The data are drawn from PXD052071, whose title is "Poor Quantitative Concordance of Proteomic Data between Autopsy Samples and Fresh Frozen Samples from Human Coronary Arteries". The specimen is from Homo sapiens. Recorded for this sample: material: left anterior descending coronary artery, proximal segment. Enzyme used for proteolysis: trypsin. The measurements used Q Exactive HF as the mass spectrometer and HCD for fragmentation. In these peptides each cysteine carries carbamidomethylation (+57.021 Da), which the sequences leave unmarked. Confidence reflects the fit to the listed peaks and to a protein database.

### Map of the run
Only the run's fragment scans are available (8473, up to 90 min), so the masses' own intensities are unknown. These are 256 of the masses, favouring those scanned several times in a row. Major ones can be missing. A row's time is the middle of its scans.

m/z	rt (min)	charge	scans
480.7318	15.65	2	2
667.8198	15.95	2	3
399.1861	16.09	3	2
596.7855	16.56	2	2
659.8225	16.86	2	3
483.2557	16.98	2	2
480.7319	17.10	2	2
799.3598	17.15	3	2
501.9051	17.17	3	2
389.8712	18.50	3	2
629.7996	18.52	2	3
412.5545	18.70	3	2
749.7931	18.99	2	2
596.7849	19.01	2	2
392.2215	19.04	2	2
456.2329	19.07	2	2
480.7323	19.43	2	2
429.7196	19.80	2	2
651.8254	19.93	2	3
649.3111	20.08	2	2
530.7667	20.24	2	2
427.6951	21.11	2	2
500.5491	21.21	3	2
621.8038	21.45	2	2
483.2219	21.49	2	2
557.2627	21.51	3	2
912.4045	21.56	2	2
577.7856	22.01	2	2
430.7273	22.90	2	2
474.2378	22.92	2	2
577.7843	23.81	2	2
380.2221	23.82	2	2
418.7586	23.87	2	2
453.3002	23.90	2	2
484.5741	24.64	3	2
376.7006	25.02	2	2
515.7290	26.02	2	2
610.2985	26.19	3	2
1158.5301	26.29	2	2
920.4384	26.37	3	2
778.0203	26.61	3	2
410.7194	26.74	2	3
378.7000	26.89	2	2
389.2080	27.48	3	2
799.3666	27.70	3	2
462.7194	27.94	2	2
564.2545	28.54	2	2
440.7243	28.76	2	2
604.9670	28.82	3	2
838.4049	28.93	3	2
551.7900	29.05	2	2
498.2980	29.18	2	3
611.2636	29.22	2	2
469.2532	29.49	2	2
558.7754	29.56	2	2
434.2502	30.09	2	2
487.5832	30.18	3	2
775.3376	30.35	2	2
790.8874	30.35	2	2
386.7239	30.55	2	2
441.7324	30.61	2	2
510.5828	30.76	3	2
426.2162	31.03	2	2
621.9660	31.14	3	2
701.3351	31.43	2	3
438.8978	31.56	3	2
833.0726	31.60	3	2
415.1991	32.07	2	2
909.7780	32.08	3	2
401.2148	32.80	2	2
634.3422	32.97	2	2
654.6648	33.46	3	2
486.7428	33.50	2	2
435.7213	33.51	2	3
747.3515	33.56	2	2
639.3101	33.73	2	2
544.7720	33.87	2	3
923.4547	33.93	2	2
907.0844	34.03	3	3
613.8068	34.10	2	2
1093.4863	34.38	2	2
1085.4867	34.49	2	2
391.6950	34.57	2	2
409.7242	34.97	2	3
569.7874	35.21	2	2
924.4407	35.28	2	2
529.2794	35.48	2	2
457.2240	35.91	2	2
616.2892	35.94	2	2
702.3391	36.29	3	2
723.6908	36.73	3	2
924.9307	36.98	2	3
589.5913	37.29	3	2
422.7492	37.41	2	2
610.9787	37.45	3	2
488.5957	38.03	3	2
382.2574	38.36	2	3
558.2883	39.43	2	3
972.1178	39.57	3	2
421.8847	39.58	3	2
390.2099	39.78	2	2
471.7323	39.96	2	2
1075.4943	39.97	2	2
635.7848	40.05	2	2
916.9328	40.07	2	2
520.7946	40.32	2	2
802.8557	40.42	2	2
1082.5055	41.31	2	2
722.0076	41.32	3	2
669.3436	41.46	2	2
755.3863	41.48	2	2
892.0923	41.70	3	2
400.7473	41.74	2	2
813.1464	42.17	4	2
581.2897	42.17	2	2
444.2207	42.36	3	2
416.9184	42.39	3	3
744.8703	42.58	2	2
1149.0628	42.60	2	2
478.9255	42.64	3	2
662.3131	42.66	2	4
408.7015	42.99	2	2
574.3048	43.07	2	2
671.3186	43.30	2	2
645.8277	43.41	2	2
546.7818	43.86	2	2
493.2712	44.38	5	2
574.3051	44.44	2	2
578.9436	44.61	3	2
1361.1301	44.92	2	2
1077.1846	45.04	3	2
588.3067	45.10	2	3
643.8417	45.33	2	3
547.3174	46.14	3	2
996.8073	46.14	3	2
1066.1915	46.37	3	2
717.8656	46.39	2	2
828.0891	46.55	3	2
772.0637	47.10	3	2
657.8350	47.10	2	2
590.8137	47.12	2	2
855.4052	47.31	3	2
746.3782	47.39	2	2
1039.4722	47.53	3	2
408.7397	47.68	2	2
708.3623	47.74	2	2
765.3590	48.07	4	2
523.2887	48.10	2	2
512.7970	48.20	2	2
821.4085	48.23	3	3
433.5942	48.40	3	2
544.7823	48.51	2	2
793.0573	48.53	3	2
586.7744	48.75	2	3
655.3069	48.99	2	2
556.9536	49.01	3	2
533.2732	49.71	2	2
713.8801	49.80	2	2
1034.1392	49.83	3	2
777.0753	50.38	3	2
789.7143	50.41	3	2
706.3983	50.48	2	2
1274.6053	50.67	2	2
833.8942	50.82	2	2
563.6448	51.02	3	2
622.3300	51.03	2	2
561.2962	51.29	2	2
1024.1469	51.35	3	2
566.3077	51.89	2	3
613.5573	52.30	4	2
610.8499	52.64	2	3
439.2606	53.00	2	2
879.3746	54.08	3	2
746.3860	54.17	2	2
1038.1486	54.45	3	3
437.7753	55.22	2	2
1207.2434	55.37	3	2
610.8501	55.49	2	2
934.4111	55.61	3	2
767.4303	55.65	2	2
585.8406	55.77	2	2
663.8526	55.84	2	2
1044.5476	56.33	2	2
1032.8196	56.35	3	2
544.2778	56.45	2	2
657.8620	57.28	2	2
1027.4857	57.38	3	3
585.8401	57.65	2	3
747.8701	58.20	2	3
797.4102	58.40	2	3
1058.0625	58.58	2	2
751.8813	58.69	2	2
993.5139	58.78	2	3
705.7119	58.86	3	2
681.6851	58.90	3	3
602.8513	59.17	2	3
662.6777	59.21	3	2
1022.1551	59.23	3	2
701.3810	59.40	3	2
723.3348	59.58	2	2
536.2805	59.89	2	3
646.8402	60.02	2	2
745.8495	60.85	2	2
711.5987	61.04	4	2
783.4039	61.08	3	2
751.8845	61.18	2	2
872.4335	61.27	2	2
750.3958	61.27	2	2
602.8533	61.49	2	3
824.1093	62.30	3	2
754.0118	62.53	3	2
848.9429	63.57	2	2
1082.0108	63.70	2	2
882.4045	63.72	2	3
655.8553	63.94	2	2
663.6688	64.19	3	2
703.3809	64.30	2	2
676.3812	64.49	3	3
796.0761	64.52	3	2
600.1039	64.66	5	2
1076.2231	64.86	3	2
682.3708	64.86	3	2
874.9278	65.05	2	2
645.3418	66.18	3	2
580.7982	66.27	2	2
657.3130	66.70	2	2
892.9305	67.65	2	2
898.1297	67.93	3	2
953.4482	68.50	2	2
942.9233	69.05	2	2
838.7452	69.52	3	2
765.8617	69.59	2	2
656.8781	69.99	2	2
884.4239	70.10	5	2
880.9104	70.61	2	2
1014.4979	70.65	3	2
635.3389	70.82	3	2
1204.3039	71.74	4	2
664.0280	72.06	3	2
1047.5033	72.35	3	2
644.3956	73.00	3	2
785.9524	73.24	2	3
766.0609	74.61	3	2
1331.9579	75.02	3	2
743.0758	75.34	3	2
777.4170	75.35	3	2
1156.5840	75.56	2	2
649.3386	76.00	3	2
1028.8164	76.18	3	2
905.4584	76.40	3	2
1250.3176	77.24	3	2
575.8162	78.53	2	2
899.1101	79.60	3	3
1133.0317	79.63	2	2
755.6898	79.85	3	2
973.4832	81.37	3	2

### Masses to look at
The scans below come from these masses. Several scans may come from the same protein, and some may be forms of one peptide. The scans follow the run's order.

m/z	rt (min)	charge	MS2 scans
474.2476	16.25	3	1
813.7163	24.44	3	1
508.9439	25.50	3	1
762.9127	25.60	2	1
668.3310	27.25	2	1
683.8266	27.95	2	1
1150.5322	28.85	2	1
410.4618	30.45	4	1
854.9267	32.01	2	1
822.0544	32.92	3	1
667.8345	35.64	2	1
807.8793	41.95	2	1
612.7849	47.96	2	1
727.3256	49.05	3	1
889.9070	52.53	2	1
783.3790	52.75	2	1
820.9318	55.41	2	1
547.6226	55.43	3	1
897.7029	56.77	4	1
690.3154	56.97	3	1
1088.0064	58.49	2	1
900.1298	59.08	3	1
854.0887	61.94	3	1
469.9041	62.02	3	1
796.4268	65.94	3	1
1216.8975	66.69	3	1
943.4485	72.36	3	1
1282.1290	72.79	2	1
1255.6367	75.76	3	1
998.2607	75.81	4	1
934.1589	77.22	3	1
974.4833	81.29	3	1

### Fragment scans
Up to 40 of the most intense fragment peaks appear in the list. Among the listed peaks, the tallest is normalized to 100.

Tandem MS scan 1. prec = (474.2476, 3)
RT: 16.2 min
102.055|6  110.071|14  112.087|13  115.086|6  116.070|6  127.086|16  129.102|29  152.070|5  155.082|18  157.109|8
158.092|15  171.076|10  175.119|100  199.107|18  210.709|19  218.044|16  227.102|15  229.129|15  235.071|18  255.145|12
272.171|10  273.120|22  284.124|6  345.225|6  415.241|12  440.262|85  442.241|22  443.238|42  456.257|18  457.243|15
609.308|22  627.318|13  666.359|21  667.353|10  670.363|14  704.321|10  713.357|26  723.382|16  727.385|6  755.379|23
What each peak is: y1 at 175.119; y2 at 272.171; y4 at 440.262; y6 at 666.359; y7 at 723.382; b3^2 at 158.092; b5 at 443.238; b7 at 627.318; b9 at 755.379; y1-H2O at 157.109; y2-NH3 at 255.145; b7-H2O at 609.308; a5 at 415.241; a9 at 727.385; int(GP-CO) at 127.086; int(GP) at 155.082; int(PE-CO) at 199.107; int(PE) at 227.102; int(GPE) at 284.124; imm(E) at 102.055; imm(R-NH3) at 112.087
Peptide: RASGAPSAGPEPAPR
Match confidence: very high
Source protein: Perilipin-1 (PLIN1, O60240)

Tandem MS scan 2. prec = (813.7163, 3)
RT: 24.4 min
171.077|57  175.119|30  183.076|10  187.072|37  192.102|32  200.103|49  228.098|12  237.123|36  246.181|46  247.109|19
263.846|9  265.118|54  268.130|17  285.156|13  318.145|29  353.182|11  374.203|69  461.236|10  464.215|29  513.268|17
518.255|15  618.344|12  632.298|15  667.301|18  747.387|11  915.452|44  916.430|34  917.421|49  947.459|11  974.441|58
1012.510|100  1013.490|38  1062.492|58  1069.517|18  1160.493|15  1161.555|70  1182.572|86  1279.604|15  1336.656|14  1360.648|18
What each peak is: no ion series assigned
Peptide: no peptide assigned

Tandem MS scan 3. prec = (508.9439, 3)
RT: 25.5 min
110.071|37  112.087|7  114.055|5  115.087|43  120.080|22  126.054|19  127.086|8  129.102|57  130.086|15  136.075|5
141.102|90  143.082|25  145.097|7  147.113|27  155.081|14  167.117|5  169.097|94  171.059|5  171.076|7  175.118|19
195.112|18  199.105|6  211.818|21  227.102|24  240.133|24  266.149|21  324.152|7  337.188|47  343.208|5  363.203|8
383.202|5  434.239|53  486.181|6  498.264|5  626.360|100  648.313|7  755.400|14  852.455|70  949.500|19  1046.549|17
What each peak is: y1 at 147.113; y5 at 626.360; y6 at 755.400; y7 at 852.455; y8 at 949.500; y9 at 1046.549; b2 at 143.082; b3 at 240.133; y1-H2O at 129.102; y1-NH3 at 130.086; a2 at 115.087; int(PAP) at 266.149; int(PPE) at 324.152; int(APAP) at 337.188; int(PAPP) at 363.203; int(PER) at 383.202; int(PAPAP) at 434.239; imm(R-NH3) at 112.087
Peptide: AAPAPAPPPEPERPK
Match confidence: very high
Source protein: Myosin light chain 3 (MYL3, P08590)

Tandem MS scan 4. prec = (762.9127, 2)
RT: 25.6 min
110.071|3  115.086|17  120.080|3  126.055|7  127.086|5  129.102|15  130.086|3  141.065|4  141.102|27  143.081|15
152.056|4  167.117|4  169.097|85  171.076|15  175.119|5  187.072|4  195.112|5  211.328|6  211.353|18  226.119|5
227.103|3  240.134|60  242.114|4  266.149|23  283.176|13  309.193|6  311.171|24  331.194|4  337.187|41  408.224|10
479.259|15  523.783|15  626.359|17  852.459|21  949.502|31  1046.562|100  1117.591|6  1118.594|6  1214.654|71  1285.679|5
Same neutral mass as scan 3, at another charge and at about the same time. Recurring here: that scan's b2, b3, y5, y7, y8 and y9.
What each peak is: y5 at 626.359; y7 at 852.459; y8 at 949.502; y9 at 1046.562; y9^2 at 523.783; y10 at 1117.591; y11 at 1214.654; y12 at 1285.679; b2 at 143.081; b3 at 240.134; b4 at 311.171; b5 at 408.224; b6 at 479.259; y1-H2O at 129.102; y1-NH3 at 130.086; a2 at 115.086; a4 at 283.176; int(AP-CO) at 141.102; int(PP-CO) at 167.117; int(AP) at 169.097; int(PP) at 195.112; int(PE) at 227.103; int(PAP) at 266.149; int(APAP) at 337.187; y10 13C at 1118.594
Peptide: AAPAPAPPPEPERPK
Match confidence: very high
Source protein: Myosin light chain 3 (MYL3, P08590)

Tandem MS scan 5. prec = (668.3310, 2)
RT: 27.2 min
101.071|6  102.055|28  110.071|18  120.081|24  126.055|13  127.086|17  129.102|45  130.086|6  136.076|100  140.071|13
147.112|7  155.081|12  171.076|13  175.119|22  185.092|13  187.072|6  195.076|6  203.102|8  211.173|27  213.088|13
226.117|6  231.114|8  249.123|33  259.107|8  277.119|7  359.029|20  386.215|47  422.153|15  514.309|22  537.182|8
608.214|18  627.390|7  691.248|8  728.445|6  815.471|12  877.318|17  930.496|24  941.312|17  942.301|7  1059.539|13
What each peak is: y1 at 175.119; y3 at 386.215; y4 at 514.309; y5 at 627.390; y6 at 728.445; y7 at 815.471; y8 at 930.496; y9 at 1059.539; b2 at 277.119; b5 at 608.214; b2-H2O at 259.107; b6-H2O at 691.248; a1 at 102.055; a2 at 249.123; imm(F) at 120.081
Peptide: EFEDSTLKPNR
Match confidence: very high
Source protein: Versican core protein (VCAN, P13611)

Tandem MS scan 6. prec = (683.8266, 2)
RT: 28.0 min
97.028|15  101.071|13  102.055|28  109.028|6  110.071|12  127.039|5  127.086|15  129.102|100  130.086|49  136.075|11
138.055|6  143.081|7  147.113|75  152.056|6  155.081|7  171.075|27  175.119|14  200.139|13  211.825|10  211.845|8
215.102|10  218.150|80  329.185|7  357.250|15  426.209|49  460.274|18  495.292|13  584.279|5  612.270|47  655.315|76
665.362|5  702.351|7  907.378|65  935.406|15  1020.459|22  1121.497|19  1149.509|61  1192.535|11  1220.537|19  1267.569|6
What each peak is: y1 at 147.113; y2 at 218.150; y4 at 460.274; y10 at 1267.569; b2 at 215.102; b7 at 907.378; b8 at 1020.459; b9 at 1149.509; b10 at 1220.537; y1-H2O at 129.102; y1-NH3 at 130.086; y2-H2O at 200.139; y3-H2O at 329.185; imm(E) at 102.055; imm(Y) at 136.075
Peptide: VDEERYDIEAK
Match confidence: very high
Source protein: Troponin I, cardiac muscle (TNNI3, P19429) (or a close relative)

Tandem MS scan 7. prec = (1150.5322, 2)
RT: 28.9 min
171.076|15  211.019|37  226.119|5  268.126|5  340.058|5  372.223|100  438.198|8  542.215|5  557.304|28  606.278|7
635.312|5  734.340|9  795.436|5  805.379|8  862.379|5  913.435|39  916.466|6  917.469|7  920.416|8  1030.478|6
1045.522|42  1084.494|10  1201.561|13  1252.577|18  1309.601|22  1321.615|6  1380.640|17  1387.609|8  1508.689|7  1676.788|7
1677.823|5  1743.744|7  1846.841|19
What each peak is: no ion series assigned
Peptide: no peptide assigned

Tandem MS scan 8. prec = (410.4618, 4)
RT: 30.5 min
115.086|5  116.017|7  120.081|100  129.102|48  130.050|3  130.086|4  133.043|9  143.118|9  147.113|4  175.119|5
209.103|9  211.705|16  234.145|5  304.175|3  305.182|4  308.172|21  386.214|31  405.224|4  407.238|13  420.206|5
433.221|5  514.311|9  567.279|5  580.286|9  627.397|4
Against scan 5, this peptide measures about 303.17 Da heavier. Recurring here: scan 5's y1, y3, y4 and y5. Shifted by that mass: scan 5's b2 to 580.286 (b4 here).
What each peak is: y1 at 175.119; y3 at 386.214; y4 at 514.311; y5 at 627.397; b2 at 304.175; b3 at 433.221; b4 at 580.286; a3 at 405.224; imm(F) at 120.081
Peptide: FREFEDSTLKPNR
Match confidence: very high
Source protein: Versican core protein (VCAN, P13611)
Apparently also in the isolation window: AHVVPCFDASK [z=3] - y1 at 147.113; b2 at 209.103; y2 at 234.145; y3 at 305.182; b3 at 308.172; b4 at 407.238; y4 at 420.206; y5 at 567.279

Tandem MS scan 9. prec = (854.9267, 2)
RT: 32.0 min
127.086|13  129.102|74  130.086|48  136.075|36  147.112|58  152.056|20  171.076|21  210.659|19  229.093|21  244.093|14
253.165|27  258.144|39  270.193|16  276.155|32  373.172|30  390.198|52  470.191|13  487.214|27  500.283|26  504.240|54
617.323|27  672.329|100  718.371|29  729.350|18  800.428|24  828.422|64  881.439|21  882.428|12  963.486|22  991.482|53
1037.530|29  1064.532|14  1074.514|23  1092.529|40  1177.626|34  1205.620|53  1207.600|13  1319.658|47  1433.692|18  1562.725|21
What each peak is: y1 at 147.112; y2 at 276.155; y3 at 390.198; y4 at 504.240; y5 at 617.323; y6 at 718.371; y7 at 881.439; y9 at 1037.530; b2 at 270.193; b4 at 500.283; b6 at 672.329; b7 at 729.350; b8 at 828.422; b9 at 991.482; b10 at 1092.529; b11 at 1205.620; b12 at 1319.658; b13 at 1433.692; y1-H2O at 129.102; y1-NH3 at 130.086; y2-H2O at 258.144; y3-NH3 at 373.172; y4-NH3 at 487.214; b2-NH3 at 253.165; b10-H2O at 1074.514; a8 at 800.428; a9 at 963.486; a10 at 1064.532; a11 at 1177.626; int(NN) at 229.093; int(NE) at 244.093; imm(Y) at 136.075
Peptide: LRTEGDGVYTLNNEK
Match confidence: very high
Source protein: Haptoglobin (HP, P00738)

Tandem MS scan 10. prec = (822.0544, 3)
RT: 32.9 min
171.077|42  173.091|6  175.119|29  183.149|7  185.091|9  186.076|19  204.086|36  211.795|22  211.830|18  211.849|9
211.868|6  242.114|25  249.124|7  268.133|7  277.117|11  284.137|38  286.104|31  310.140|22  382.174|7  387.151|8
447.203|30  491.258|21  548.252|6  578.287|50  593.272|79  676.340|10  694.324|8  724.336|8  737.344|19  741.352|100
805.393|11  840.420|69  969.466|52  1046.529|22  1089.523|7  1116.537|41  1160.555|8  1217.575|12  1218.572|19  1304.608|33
What each peak is: y1 at 175.119; y4 at 491.258; y5 at 578.287; y6 at 741.352; y7 at 840.420; y8 at 969.466; y9 at 1116.537; y10 at 1217.575; y11 at 1304.608; b10 at 1089.523; b11 at 1160.555; y6-NH3 at 724.336; int(TA) at 173.091; int(TF) at 249.124; int(FE) at 277.117
Peptide: RKEEEGTTGTASTFEVYSSTQR
Match confidence: high
Source protein: Versican core protein (VCAN, P13611)

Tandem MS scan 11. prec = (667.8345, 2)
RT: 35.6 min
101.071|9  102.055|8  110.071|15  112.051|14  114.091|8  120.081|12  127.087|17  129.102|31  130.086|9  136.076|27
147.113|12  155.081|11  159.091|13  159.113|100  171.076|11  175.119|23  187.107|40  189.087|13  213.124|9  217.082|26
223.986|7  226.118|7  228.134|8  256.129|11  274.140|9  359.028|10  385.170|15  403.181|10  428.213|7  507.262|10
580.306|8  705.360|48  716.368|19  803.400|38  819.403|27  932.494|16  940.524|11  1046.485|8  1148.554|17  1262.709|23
What each peak is: y1 at 147.113; y4 at 507.262; y6 at 705.360; y7 at 819.403; y8 at 932.494; y10 at 1148.554; b2 at 187.107; b3 at 274.140; b4 at 403.181; y1-H2O at 129.102; y1-NH3 at 130.086; b3-H2O at 256.129; b4-H2O at 385.170; a2 at 159.113; int(SE-CO) at 189.087; int(SE) at 217.082; int(IN) at 228.134; int(PTTQ) at 428.213; imm(Q) at 101.071; imm(E) at 102.055
Peptide: SVSEINPTTQMK
Match confidence: very high
Source protein: Kininogen-1 (KNG1, P01042)

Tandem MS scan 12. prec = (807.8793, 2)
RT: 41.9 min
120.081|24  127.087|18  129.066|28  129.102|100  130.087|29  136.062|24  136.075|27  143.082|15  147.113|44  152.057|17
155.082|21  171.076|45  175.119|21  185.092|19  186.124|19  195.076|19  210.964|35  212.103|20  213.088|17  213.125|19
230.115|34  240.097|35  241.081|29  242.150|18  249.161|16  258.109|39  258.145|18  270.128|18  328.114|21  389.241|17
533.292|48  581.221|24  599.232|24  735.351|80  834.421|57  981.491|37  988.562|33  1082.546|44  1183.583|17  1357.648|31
What each peak is: y1 at 147.113; y3 at 389.241; y5 at 533.292; y7 at 735.351; y8 at 834.421; y9 at 981.491; y10 at 1082.546; y11 at 1183.583; y13 at 1357.648; b2 at 258.109; y1-H2O at 129.102; y1-NH3 at 130.087; y2-H2O at 258.145; b2-H2O at 240.097; b2-NH3 at 241.081; b3-NH3 at 328.114; a2 at 230.115; imm(F) at 120.081
Peptide: QESSTTFVSDGSLEK
Match confidence: very high
Source protein: Versican core protein (VCAN, P13611)

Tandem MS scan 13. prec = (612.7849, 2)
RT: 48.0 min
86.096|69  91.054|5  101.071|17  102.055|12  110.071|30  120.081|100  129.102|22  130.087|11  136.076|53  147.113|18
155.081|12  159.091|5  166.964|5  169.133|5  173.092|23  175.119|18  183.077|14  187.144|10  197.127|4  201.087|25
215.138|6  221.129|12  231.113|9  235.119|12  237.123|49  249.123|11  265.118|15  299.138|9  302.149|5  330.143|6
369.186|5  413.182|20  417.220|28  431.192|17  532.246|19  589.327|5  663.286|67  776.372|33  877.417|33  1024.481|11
What each peak is: y1 at 175.119; y3 at 417.220; y4 at 532.246; y5 at 663.286; y6 at 776.372; y7 at 877.417; y8 at 1024.481; b2 at 201.087; b2-H2O at 183.077; b3-H2O at 330.143; b4-H2O at 431.192; a1 at 102.055; a2 at 173.092; int(TI-CO) at 187.144; int(TI-H2O) at 197.127; int(TI) at 215.138; int(FT-CO) at 221.129; int(FT-H2O) at 231.113; int(FT) at 249.123; imm(L/I) at 86.096; imm(Q) at 101.071; imm(F) at 120.081
Peptide: EAFTIMDQNR
Match confidence: very high
Source protein: Myosin regulatory light chain 2, ventricular/cardiac muscle isoform (MYL2, P10916) (or a close relative)

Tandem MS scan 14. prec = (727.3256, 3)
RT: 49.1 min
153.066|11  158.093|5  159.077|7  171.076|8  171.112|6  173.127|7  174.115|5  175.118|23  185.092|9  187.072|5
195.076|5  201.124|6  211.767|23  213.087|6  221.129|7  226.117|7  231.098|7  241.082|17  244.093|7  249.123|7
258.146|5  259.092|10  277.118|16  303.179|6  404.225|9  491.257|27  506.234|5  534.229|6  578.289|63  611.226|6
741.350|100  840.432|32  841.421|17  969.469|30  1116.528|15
Compared with scan 10, the neutral mass is about 284.19 Da lighter. The peaks in common include scan 10's y1, y4, y5, y6, y7, y8 and y9.
What each peak is: y1 at 175.118; y2 at 303.179; y3 at 404.225; y4 at 491.257; y5 at 578.289; y6 at 741.350; y7 at 840.432; y8 at 969.469; y9 at 1116.528; b2 at 259.092; y1-NH3 at 158.093; b2-H2O at 241.082; a2 at 231.098; int(GT) at 159.077; int(EG) at 187.072; int(TF-CO) at 221.129; int(TF) at 249.123; int(FE) at 277.118
Peptide: EEEGTTGTASTFEVYSSTQR
Match confidence: very high
Source protein: Versican core protein (VCAN, P13611)

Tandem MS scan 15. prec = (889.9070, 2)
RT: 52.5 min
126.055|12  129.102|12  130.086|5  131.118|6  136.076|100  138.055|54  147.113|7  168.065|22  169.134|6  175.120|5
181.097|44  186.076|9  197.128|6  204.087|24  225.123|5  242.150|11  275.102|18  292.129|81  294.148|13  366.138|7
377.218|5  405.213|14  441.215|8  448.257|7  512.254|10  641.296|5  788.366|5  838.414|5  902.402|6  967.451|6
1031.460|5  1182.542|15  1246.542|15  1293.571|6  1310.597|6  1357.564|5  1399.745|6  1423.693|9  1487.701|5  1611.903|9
What each peak is: y1 at 147.113; y2 at 294.148; y3 at 441.215; y4 at 512.254; y5 at 641.296; y6 at 788.366; y7 at 902.402; y10 at 1246.542; b2 at 292.129; b3 at 405.213; y1-H2O at 129.102; y1-NH3 at 130.086; y4-CH4SO at 448.257; y7-CH4SO at 838.414; y8-CH4SO at 967.451; y10-CH4SO at 1182.542; y11-CH4SO at 1310.597; y11-NH3 at 1357.564; b2-NH3 at 275.102; a3 at 377.218; int(QL) at 242.150; imm(Y) at 136.076
Peptide: YQLQSQENFEAFM[Oxidation]K
Match confidence: very high
Source protein: Fatty acid-binding protein, liver (FABP1, P07148)

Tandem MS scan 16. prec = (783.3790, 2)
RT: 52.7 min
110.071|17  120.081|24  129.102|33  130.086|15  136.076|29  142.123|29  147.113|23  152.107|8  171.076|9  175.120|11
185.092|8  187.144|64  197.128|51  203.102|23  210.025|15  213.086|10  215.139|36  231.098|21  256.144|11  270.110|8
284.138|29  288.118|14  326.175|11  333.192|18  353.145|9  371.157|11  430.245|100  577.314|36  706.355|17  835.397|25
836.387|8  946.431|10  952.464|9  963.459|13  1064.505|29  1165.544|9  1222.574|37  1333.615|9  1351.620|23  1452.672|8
What each peak is: y1 at 147.113; y2 at 333.192; y3 at 430.245; y4 at 577.314; y5 at 706.355; y6 at 835.397; y7 at 963.459; y8 at 1064.505; y9 at 1165.544; y10 at 1222.574; y11 at 1351.620; y12 at 1452.672; b2 at 215.139; y1-H2O at 129.102; y1-NH3 at 130.086; y7-NH3 at 946.431; y11-H2O at 1333.615; b2-H2O at 197.128; b3-H2O at 326.175; a2 at 187.144; int(TT-H2O) at 185.092; int(TT) at 203.102; int(TE-H2O) at 213.086; int(TE) at 231.098; int(PW-CO) at 256.144; int(TEG-H2O) at 270.110; int(PW) at 284.138; int(TEG) at 288.118; imm(F) at 120.081
Peptide: ITEGTTQEEFPWK
Match confidence: very high
Source protein: Versican core protein (VCAN, P13611)

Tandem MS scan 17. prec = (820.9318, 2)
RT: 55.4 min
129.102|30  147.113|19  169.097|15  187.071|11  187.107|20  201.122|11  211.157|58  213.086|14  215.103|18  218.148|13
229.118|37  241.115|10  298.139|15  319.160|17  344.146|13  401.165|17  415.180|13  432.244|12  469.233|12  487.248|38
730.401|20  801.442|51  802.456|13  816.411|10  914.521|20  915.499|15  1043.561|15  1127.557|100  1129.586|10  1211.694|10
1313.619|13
What each peak is: y1 at 147.113; y3 at 319.160; y4 at 432.244; y7 at 730.401; y8 at 801.442; y9 at 914.521; y10 at 1043.561; b2 at 187.107; y1-H2O at 129.102; b2-H2O at 169.097; b3-H2O at 298.139
Peptide: VSEGGPAEIAGLQIGDK
Match confidence: very high
Source protein: Tax1-binding protein 3 (TAX1BP3, O14907)

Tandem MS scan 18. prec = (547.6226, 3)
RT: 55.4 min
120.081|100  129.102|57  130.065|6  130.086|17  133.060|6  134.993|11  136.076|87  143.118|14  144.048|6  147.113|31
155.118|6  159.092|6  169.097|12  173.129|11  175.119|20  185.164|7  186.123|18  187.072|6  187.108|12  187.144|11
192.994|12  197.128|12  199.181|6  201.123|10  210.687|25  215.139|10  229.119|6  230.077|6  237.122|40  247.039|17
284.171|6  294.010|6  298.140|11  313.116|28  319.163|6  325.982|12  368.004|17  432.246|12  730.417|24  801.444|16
The same neutral mass as scan 17, at another charge and at about the same time. Recurring here: that scan's b2, y1, y3, y4, y7 and y8.
What each peak is: y1 at 147.113; y3 at 319.163; y4 at 432.246; y7 at 730.417; y8 at 801.444; b2 at 187.108; y1-H2O at 129.102; y1-NH3 at 130.086; b2-H2O at 169.097; b3-H2O at 298.140
Peptide: VSEGGPAEIAGLQIGDK
Match confidence: high
Source protein: Tax1-binding protein 3 (TAX1BP3, O14907)

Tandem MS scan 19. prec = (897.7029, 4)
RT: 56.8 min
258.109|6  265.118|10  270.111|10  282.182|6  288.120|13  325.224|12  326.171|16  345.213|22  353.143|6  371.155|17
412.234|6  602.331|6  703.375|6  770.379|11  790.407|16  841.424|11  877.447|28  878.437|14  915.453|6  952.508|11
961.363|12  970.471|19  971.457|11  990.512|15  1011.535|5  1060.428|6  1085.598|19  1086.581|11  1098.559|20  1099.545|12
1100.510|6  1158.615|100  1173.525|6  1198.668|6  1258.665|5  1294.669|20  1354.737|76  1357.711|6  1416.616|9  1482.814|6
What each peak is: y3 at 345.213; y5 at 602.331; y6 at 703.375; y7 at 790.407; y8 at 877.447; y9 at 990.512; y11 at 1158.615; y13 at 1354.737; y14 at 1482.814; b3-H2O at 326.171; int(QE) at 258.109; int(PAL) at 282.182; int(TEG) at 288.120; int(KPV) at 325.224; int(PWK) at 412.234; int(PWKEQT) at 770.379
Peptide: ITEGTTQEEFPWKEQTAEKPVPALSSTAWTPK
Match confidence: high
Source protein: Versican core protein (VCAN, P13611)

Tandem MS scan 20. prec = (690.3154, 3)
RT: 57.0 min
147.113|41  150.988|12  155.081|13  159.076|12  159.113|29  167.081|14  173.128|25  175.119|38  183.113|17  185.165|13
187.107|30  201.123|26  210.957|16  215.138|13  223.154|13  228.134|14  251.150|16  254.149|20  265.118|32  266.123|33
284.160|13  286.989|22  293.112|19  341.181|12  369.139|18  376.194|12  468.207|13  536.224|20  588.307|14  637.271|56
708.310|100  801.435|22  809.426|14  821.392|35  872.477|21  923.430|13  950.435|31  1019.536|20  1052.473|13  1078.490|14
What each peak is: y1 at 175.119; y3 at 376.194; y4 at 536.224; y5 at 637.271; y6 at 708.310; y7 at 821.392; y8 at 950.435; y9 at 1078.490; b2 at 159.076; b3-H2O at 254.149; b4-H2O at 341.181
Peptide: GTLSVMEDSAQEIATCNSR
Match confidence: very high
Source protein: Basal cell adhesion molecule (BCAM, P50895)

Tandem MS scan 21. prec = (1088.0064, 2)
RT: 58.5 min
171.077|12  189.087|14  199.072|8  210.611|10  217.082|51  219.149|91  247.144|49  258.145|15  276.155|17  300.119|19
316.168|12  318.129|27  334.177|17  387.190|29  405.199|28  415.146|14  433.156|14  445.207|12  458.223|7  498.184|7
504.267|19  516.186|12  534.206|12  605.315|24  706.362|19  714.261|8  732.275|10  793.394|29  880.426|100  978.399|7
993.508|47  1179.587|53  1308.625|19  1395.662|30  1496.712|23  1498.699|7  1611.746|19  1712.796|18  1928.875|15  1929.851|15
What each peak is: y2 at 276.155; y3 at 405.199; y4 at 504.267; y5 at 605.315; y6 at 706.362; y7 at 793.394; y8 at 880.426; y9 at 993.508; y10 at 1179.587; y11 at 1308.625; y12 at 1395.662; y13 at 1496.712; y14 at 1611.746; y15 at 1712.796; y17 at 1928.875; b2 at 247.144; b3 at 334.177; y2-H2O at 258.145; y3-H2O at 387.190; b3-H2O at 316.168; b4-H2O at 445.207; b9-H2O at 978.399; a2 at 219.149; int(TS-H2O) at 171.077; int(TS) at 189.087; int(SE-H2O) at 199.072; int(SE) at 217.082; int(SET-H2O) at 300.119; int(SET) at 318.129; int(SETD) at 433.156
Peptide: FVSETDTSEWISSTTVEEK
Match confidence: very high
Source protein: Versican core protein (VCAN, P13611)

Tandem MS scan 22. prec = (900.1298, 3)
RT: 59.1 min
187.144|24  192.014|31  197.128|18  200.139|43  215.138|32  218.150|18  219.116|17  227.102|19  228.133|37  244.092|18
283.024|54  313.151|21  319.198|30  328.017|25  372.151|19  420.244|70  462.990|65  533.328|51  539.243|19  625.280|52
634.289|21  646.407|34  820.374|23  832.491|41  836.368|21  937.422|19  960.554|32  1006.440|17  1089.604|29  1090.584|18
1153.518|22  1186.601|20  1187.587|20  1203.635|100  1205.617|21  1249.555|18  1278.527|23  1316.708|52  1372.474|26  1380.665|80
What each peak is: y2 at 218.150; y3 at 319.198; y4 at 420.244; y5 at 533.328; y6 at 646.407; y7 at 832.491; y8 at 960.554; y9 at 1089.604; y10 at 1203.635; y11 at 1316.708; b7 at 836.368; b8 at 937.422; b12^2 at 634.289; b13 at 1380.665; y2-H2O at 200.139; y10-NH3 at 1186.601; b4-H2O^2 at 227.102; b10-H2O^2 at 539.243; b12-H2O at 1249.555; b12-H2O^2 at 625.280; a2 at 219.116; int(LT-CO) at 187.144; int(LT-H2O) at 197.128; int(LT) at 215.138; int(IN) at 228.133; int(NE) at 244.092; int(NEQ) at 372.151
Peptide: M[Oxidation]VSHHN[Deamidated]LTTGATLINEQWLLTTAK with an M+2 precursor
Match confidence: high
Source protein: Haptoglobin (HP, P00738) (or a close relative)

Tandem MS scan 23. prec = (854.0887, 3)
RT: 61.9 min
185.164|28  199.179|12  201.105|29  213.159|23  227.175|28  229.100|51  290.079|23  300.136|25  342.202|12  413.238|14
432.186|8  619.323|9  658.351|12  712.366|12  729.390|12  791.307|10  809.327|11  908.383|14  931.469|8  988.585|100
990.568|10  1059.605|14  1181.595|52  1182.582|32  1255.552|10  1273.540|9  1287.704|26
What each peak is: y9 at 988.585; y10 at 1059.605; y12 at 1287.704; b2 at 290.079; b7 at 809.327; b8 at 908.383; b11 at 1273.540; b7-H2O at 791.307; b11-H2O at 1255.552; int(PMA) at 300.136; int(PGNY) at 432.186; int(PGNYLI) at 658.351
Peptide: ECPEGHVVTYTPMAPGNYLIAIK
Match confidence: high
Source protein: Filamin-C (FLNC, Q14315)

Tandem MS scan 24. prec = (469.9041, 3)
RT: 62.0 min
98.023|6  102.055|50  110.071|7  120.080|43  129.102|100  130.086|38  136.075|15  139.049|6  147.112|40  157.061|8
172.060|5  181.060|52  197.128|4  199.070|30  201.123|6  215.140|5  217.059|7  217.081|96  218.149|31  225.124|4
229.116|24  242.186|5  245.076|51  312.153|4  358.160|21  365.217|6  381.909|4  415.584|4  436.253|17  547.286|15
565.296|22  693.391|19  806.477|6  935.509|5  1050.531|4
What each peak is: y1 at 147.112; y2 at 218.149; y3 at 365.217; y4 at 436.253; y5 at 565.296; y6 at 693.391; y7 at 806.477; y8 at 935.509; b2 at 245.076; b3 at 358.160; y1-H2O at 129.102; y1-NH3 at 130.086; y2-NH3 at 201.123; y5-H2O at 547.286; a2 at 217.081; int(LD) at 229.116; int(LK) at 242.186; imm(E) at 102.055; imm(F) at 120.080
Peptide: DELDELKEAFAK
Match confidence: very high
Source protein: Plastin-3 (PLS3, P13797)

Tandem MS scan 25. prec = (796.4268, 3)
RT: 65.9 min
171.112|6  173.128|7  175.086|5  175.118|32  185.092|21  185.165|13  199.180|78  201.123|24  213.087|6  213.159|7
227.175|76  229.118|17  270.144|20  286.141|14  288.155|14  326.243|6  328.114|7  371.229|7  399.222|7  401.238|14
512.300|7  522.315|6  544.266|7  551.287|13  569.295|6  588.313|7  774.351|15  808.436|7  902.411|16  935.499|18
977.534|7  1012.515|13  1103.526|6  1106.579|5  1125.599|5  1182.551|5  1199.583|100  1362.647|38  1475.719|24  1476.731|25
What each peak is: y1 at 175.118; y4 at 544.266; y6 at 774.351; y7 at 902.411; y10 at 1199.583; y11 at 1362.647; y12 at 1475.719; b2 at 227.175; b3 at 326.243; b5 at 512.300; y10-NH3 at 1182.551; a2 at 199.180; int(GI) at 171.112; int(IS-CO) at 173.128; int(PS) at 185.092; int(LV-CO) at 185.165; int(IS) at 201.123; int(LV) at 213.159; int(VE) at 229.118; int(STV-H2O) at 270.144; int(VEG) at 286.141; int(STV) at 288.155; int(LVEG) at 399.222; int(ISTV) at 401.238; y12 13C at 1476.731
Peptide: ILVEGISTVIYPSLQTEMTHR
Match confidence: very high
Source protein: Versican core protein (VCAN, P13611)

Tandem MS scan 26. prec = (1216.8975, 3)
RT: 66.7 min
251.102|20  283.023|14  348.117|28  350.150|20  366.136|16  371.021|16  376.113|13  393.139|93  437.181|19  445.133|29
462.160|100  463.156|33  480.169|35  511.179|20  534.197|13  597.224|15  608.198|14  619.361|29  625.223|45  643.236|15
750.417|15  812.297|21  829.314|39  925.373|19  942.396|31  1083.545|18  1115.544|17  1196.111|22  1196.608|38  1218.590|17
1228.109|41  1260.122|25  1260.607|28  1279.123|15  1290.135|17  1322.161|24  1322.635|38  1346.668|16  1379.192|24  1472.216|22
What each peak is: no ion series assigned
Peptide: unknown

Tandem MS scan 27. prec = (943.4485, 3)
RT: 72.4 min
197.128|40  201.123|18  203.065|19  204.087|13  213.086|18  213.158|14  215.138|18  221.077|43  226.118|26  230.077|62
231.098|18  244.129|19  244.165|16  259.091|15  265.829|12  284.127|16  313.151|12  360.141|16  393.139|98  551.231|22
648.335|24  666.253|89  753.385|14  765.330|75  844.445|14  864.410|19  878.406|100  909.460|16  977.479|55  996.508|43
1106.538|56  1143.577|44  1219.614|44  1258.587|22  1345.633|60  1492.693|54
What each peak is: y2 at 221.077; y5 at 551.231; y6 at 666.253; y7 at 765.330; y8 at 878.406; y9 at 977.479; b9 at 864.410; b11 at 1106.538; b12 at 1219.614; y2-H2O at 203.065; int(IT-H2O) at 197.128; int(PD) at 213.086; int(VL) at 213.158; int(IT) at 215.138; int(TE) at 231.098; int(DK) at 244.129; int(EE) at 259.091; int(TEE) at 360.141
Peptide: GSSPDVHALLEITEESDAVLVDKSDSD
Match confidence: high
Source protein: Caveolae-associated protein 1 (CAVIN1, Q6NZI2)

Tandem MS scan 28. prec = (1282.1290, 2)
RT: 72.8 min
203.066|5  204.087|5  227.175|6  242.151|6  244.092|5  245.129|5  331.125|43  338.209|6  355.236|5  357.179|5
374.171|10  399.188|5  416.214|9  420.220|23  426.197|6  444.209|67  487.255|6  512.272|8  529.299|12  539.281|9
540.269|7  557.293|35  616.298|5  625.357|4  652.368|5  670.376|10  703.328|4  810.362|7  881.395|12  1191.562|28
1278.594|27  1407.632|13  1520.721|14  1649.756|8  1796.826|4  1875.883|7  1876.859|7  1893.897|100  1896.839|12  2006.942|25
What each peak is: y4 at 420.220; y8 at 810.362; y9 at 881.395; y12 at 1191.562; y13 at 1278.594; y14 at 1407.632; y15 at 1520.721; y16 at 1649.756; y17 at 1796.826; y18 at 1893.897; b2 at 203.066; b3 at 331.125; b4 at 444.209; b5 at 557.293; b6 at 670.376; y18-H2O at 1875.883; y18-NH3 at 1876.859; b4-H2O at 426.197; b5-H2O at 539.281; b5-NH3 at 540.269; b6-H2O at 652.368; a4 at 416.214; a5 at 529.299; int(LI) at 227.175; int(QL) at 242.151; int(DQ) at 244.092; int(PF) at 245.129; int(QLI) at 355.236; int(DQL) at 357.179; int(PFE) at 374.171; int(LPFE) at 487.255; int(PFELE) at 616.298; int(PFELES) at 703.328
Peptide: SDQLILPFELESPNVATSSDSGTR
Match confidence: very high
Source protein: Versican core protein (VCAN, P13611)

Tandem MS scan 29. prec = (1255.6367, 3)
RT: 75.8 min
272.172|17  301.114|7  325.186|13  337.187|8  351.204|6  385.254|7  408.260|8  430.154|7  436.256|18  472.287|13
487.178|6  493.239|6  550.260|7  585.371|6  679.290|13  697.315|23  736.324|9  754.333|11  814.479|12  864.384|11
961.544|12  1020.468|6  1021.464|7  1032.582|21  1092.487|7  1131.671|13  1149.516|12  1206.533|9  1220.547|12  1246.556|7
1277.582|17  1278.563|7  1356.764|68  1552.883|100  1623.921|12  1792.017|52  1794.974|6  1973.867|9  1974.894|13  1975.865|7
What each peak is: y2 at 272.172; y3 at 385.254; y4 at 472.287; y5 at 585.371; y8 at 814.479; y9 at 961.544; y10 at 1032.582; y13 at 1356.764; y15 at 1552.883; y16 at 1623.921; y18 at 1792.017; b3 at 301.114; b4 at 430.154; b5 at 487.178; b7 at 697.315; b8 at 754.333; b11 at 1021.464; b13 at 1246.556; b21 at 1973.867; b8-H2O at 736.324; int(VPQ) at 325.186; int(PAAP) at 337.187; int(PAAPV) at 436.256; int(PP[Oxidation]GPQ) at 493.239; int(PP[Oxidation]GPQG) at 550.260
Peptide: DGQEGPIGPP[Oxidation]GPQGEQGVEGAPAAPVPQVAFSAALSLPR
Match confidence: moderate
Source protein: EMILIN-1 (EMILIN1, Q9Y6C2), if the peptide is right

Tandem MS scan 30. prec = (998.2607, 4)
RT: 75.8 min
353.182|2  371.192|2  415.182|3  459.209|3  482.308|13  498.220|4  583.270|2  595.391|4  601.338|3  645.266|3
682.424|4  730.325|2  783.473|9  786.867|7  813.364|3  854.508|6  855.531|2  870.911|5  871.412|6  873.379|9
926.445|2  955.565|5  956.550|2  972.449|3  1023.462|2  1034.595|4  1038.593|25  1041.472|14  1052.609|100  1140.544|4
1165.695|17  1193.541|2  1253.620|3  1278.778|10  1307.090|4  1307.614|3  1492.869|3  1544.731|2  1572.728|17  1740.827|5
What each peak is: y4 at 482.308; y5 at 595.391; y6 at 682.424; y7 at 783.473; y8 at 854.508; y9 at 955.565; y10 at 1052.609; y11 at 1165.695; y12 at 1278.778; y14 at 1492.869; b13^2 at 730.325; b14 at 1572.728; b14^2 at 786.867; b16 at 1740.827; b16^2 at 870.911; b24^2 at 1307.090; y10-H2O at 1034.595; a14 at 1544.731; int(PAPS) at 353.182; int(PTAT) at 371.192; int(PSTE) at 415.182; int(TELD) at 459.209; int(PAPSTE) at 583.270; b16^2 13C at 871.412
Peptide: SQLDHMGFHFTTGIPAPSTETELDVLLPTATSLPIPR
Match confidence: high
Source protein: Versican core protein (VCAN, P13611)

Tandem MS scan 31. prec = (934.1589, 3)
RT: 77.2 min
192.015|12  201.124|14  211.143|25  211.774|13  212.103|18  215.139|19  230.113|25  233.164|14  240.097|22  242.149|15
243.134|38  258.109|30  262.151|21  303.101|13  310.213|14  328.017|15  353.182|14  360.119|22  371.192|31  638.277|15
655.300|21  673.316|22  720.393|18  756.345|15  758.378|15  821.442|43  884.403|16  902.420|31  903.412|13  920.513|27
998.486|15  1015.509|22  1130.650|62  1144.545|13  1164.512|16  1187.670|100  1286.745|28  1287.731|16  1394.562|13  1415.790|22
What each peak is: y6 at 720.393; y7 at 821.442; y8 at 920.513; y10 at 1130.650; y11 at 1187.670; y12 at 1286.745; y13 at 1415.790; b2 at 230.113; b6 at 673.316; b8 at 902.420; b9 at 1015.509; b10 at 1144.545; b2-H2O at 212.103; b6-H2O at 655.300; b7-H2O at 756.345; b8-H2O at 884.403; b9-NH3 at 998.486; int(VT) at 201.124; int(PL) at 211.143; int(IE-CO) at 215.139; int(QE-H2O) at 240.097; int(QI) at 242.149; int(IE) at 243.134; int(QE) at 258.109; int(PLV) at 310.213; int(QIE-H2O) at 353.182; int(QIE) at 371.192
Peptide: QTQESVTQIEQIEVGPLVTSMEILK
Match confidence: very high
Source protein: Versican core protein (VCAN, P13611)

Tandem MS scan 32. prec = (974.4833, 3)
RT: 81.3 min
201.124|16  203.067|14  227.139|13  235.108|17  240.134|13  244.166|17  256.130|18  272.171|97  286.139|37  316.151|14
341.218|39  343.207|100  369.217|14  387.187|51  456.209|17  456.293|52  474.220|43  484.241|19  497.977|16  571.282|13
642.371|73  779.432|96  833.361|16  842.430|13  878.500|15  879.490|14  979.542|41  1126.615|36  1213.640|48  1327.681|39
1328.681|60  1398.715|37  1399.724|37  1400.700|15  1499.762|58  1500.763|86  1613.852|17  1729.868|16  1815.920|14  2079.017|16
What each peak is: no ion series assigned
Peptide: unassigned
Some peaks fit a peptide that may have been co-isolated: TGLDSPTGIDFSDITANSFTVHWIAPR [z=3] - y2 at 272.171; y3 at 343.207; b4 at 387.187; y4 at 456.293; b5 at 474.220; y5 at 642.371; y6 at 779.432; b9 at 842.430; y7 at 878.500; y8 at 979.542; y9 at 1126.615; y10 at 1213.640

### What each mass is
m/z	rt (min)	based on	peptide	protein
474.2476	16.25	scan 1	RASGAPSAGPEPAPR	PLIN1
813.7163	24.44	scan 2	unknown	-
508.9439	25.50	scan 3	AAPAPAPPPEPERPK	MYL3
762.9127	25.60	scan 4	AAPAPAPPPEPERPK	MYL3
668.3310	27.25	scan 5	EFEDSTLKPNR	VCAN
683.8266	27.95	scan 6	VDEERYDIEAK	TNNI3 (or a close relative)
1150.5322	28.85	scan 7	unknown	-
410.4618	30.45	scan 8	FREFEDSTLKPNR	VCAN
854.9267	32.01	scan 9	LRTEGDGVYTLNNEK	HP
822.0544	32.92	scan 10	RKEEEGTTGTASTFEVYSSTQR	VCAN
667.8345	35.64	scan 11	SVSEINPTTQMK	KNG1
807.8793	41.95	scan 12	QESSTTFVSDGSLEK	VCAN
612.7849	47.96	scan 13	EAFTIMDQNR	MYL2 (or a close relative)
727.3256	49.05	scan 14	EEEGTTGTASTFEVYSSTQR	VCAN
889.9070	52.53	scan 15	YQLQSQENFEAFM[Oxidation]K	FABP1
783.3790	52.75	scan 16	ITEGTTQEEFPWK	VCAN
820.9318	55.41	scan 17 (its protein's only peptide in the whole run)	VSEGGPAEIAGLQIGDK	TAX1BP3 (rests on one peptide)
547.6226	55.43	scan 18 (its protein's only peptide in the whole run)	VSEGGPAEIAGLQIGDK	TAX1BP3 (rests on one peptide)
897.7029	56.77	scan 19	ITEGTTQEEFPWKEQTAEKPVPALSSTAWTPK	VCAN
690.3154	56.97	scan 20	GTLSVMEDSAQEIATCNSR	BCAM
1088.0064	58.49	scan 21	FVSETDTSEWISSTTVEEK	VCAN
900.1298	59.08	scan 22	M[Oxidation]VSHHN[Deamidated]LTTGATLINEQWLLTTAK with an M+2 precursor	HP (or a close relative)
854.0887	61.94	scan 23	ECPEGHVVTYTPMAPGNYLIAIK	FLNC
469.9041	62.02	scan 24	DELDELKEAFAK	PLS3
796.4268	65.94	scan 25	ILVEGISTVIYPSLQTEMTHR	VCAN
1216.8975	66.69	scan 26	unknown	-
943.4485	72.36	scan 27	GSSPDVHALLEITEESDAVLVDKSDSD	CAVIN1
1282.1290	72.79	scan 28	SDQLILPFELESPNVATSSDSGTR	VCAN
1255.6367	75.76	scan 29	DGQEGPIGPP[Oxidation]GPQGEQGVEGAPAAPVPQVAFSAALSLPR (uncertain)	EMILIN1, if the peptide is right
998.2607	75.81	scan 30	SQLDHMGFHFTTGIPAPSTETELDVLLPTATSLPIPR	VCAN
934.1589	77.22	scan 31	QTQESVTQIEQIEVGPLVTSMEILK	VCAN
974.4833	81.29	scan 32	unknown	-

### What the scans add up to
- Scans 5, 8, 10, 12, 14, 16, 19, 21, 25, 28, 30 and 31: 12 peptides of Versican core protein (VCAN, P13611). These scans cover residues 482-506, 663-683, 1026-1057, 1705-1723, 1725-1770, 2453-2467, 2524-2536 and 2661-2697 of its 3396 residues.
- Scans 9 and 22: 2 peptides of Haptoglobin (HP, P00738). These scans cover residues 117-131 and 179-202 of its 406 residues. 1 of the peptides could also come from a close relative.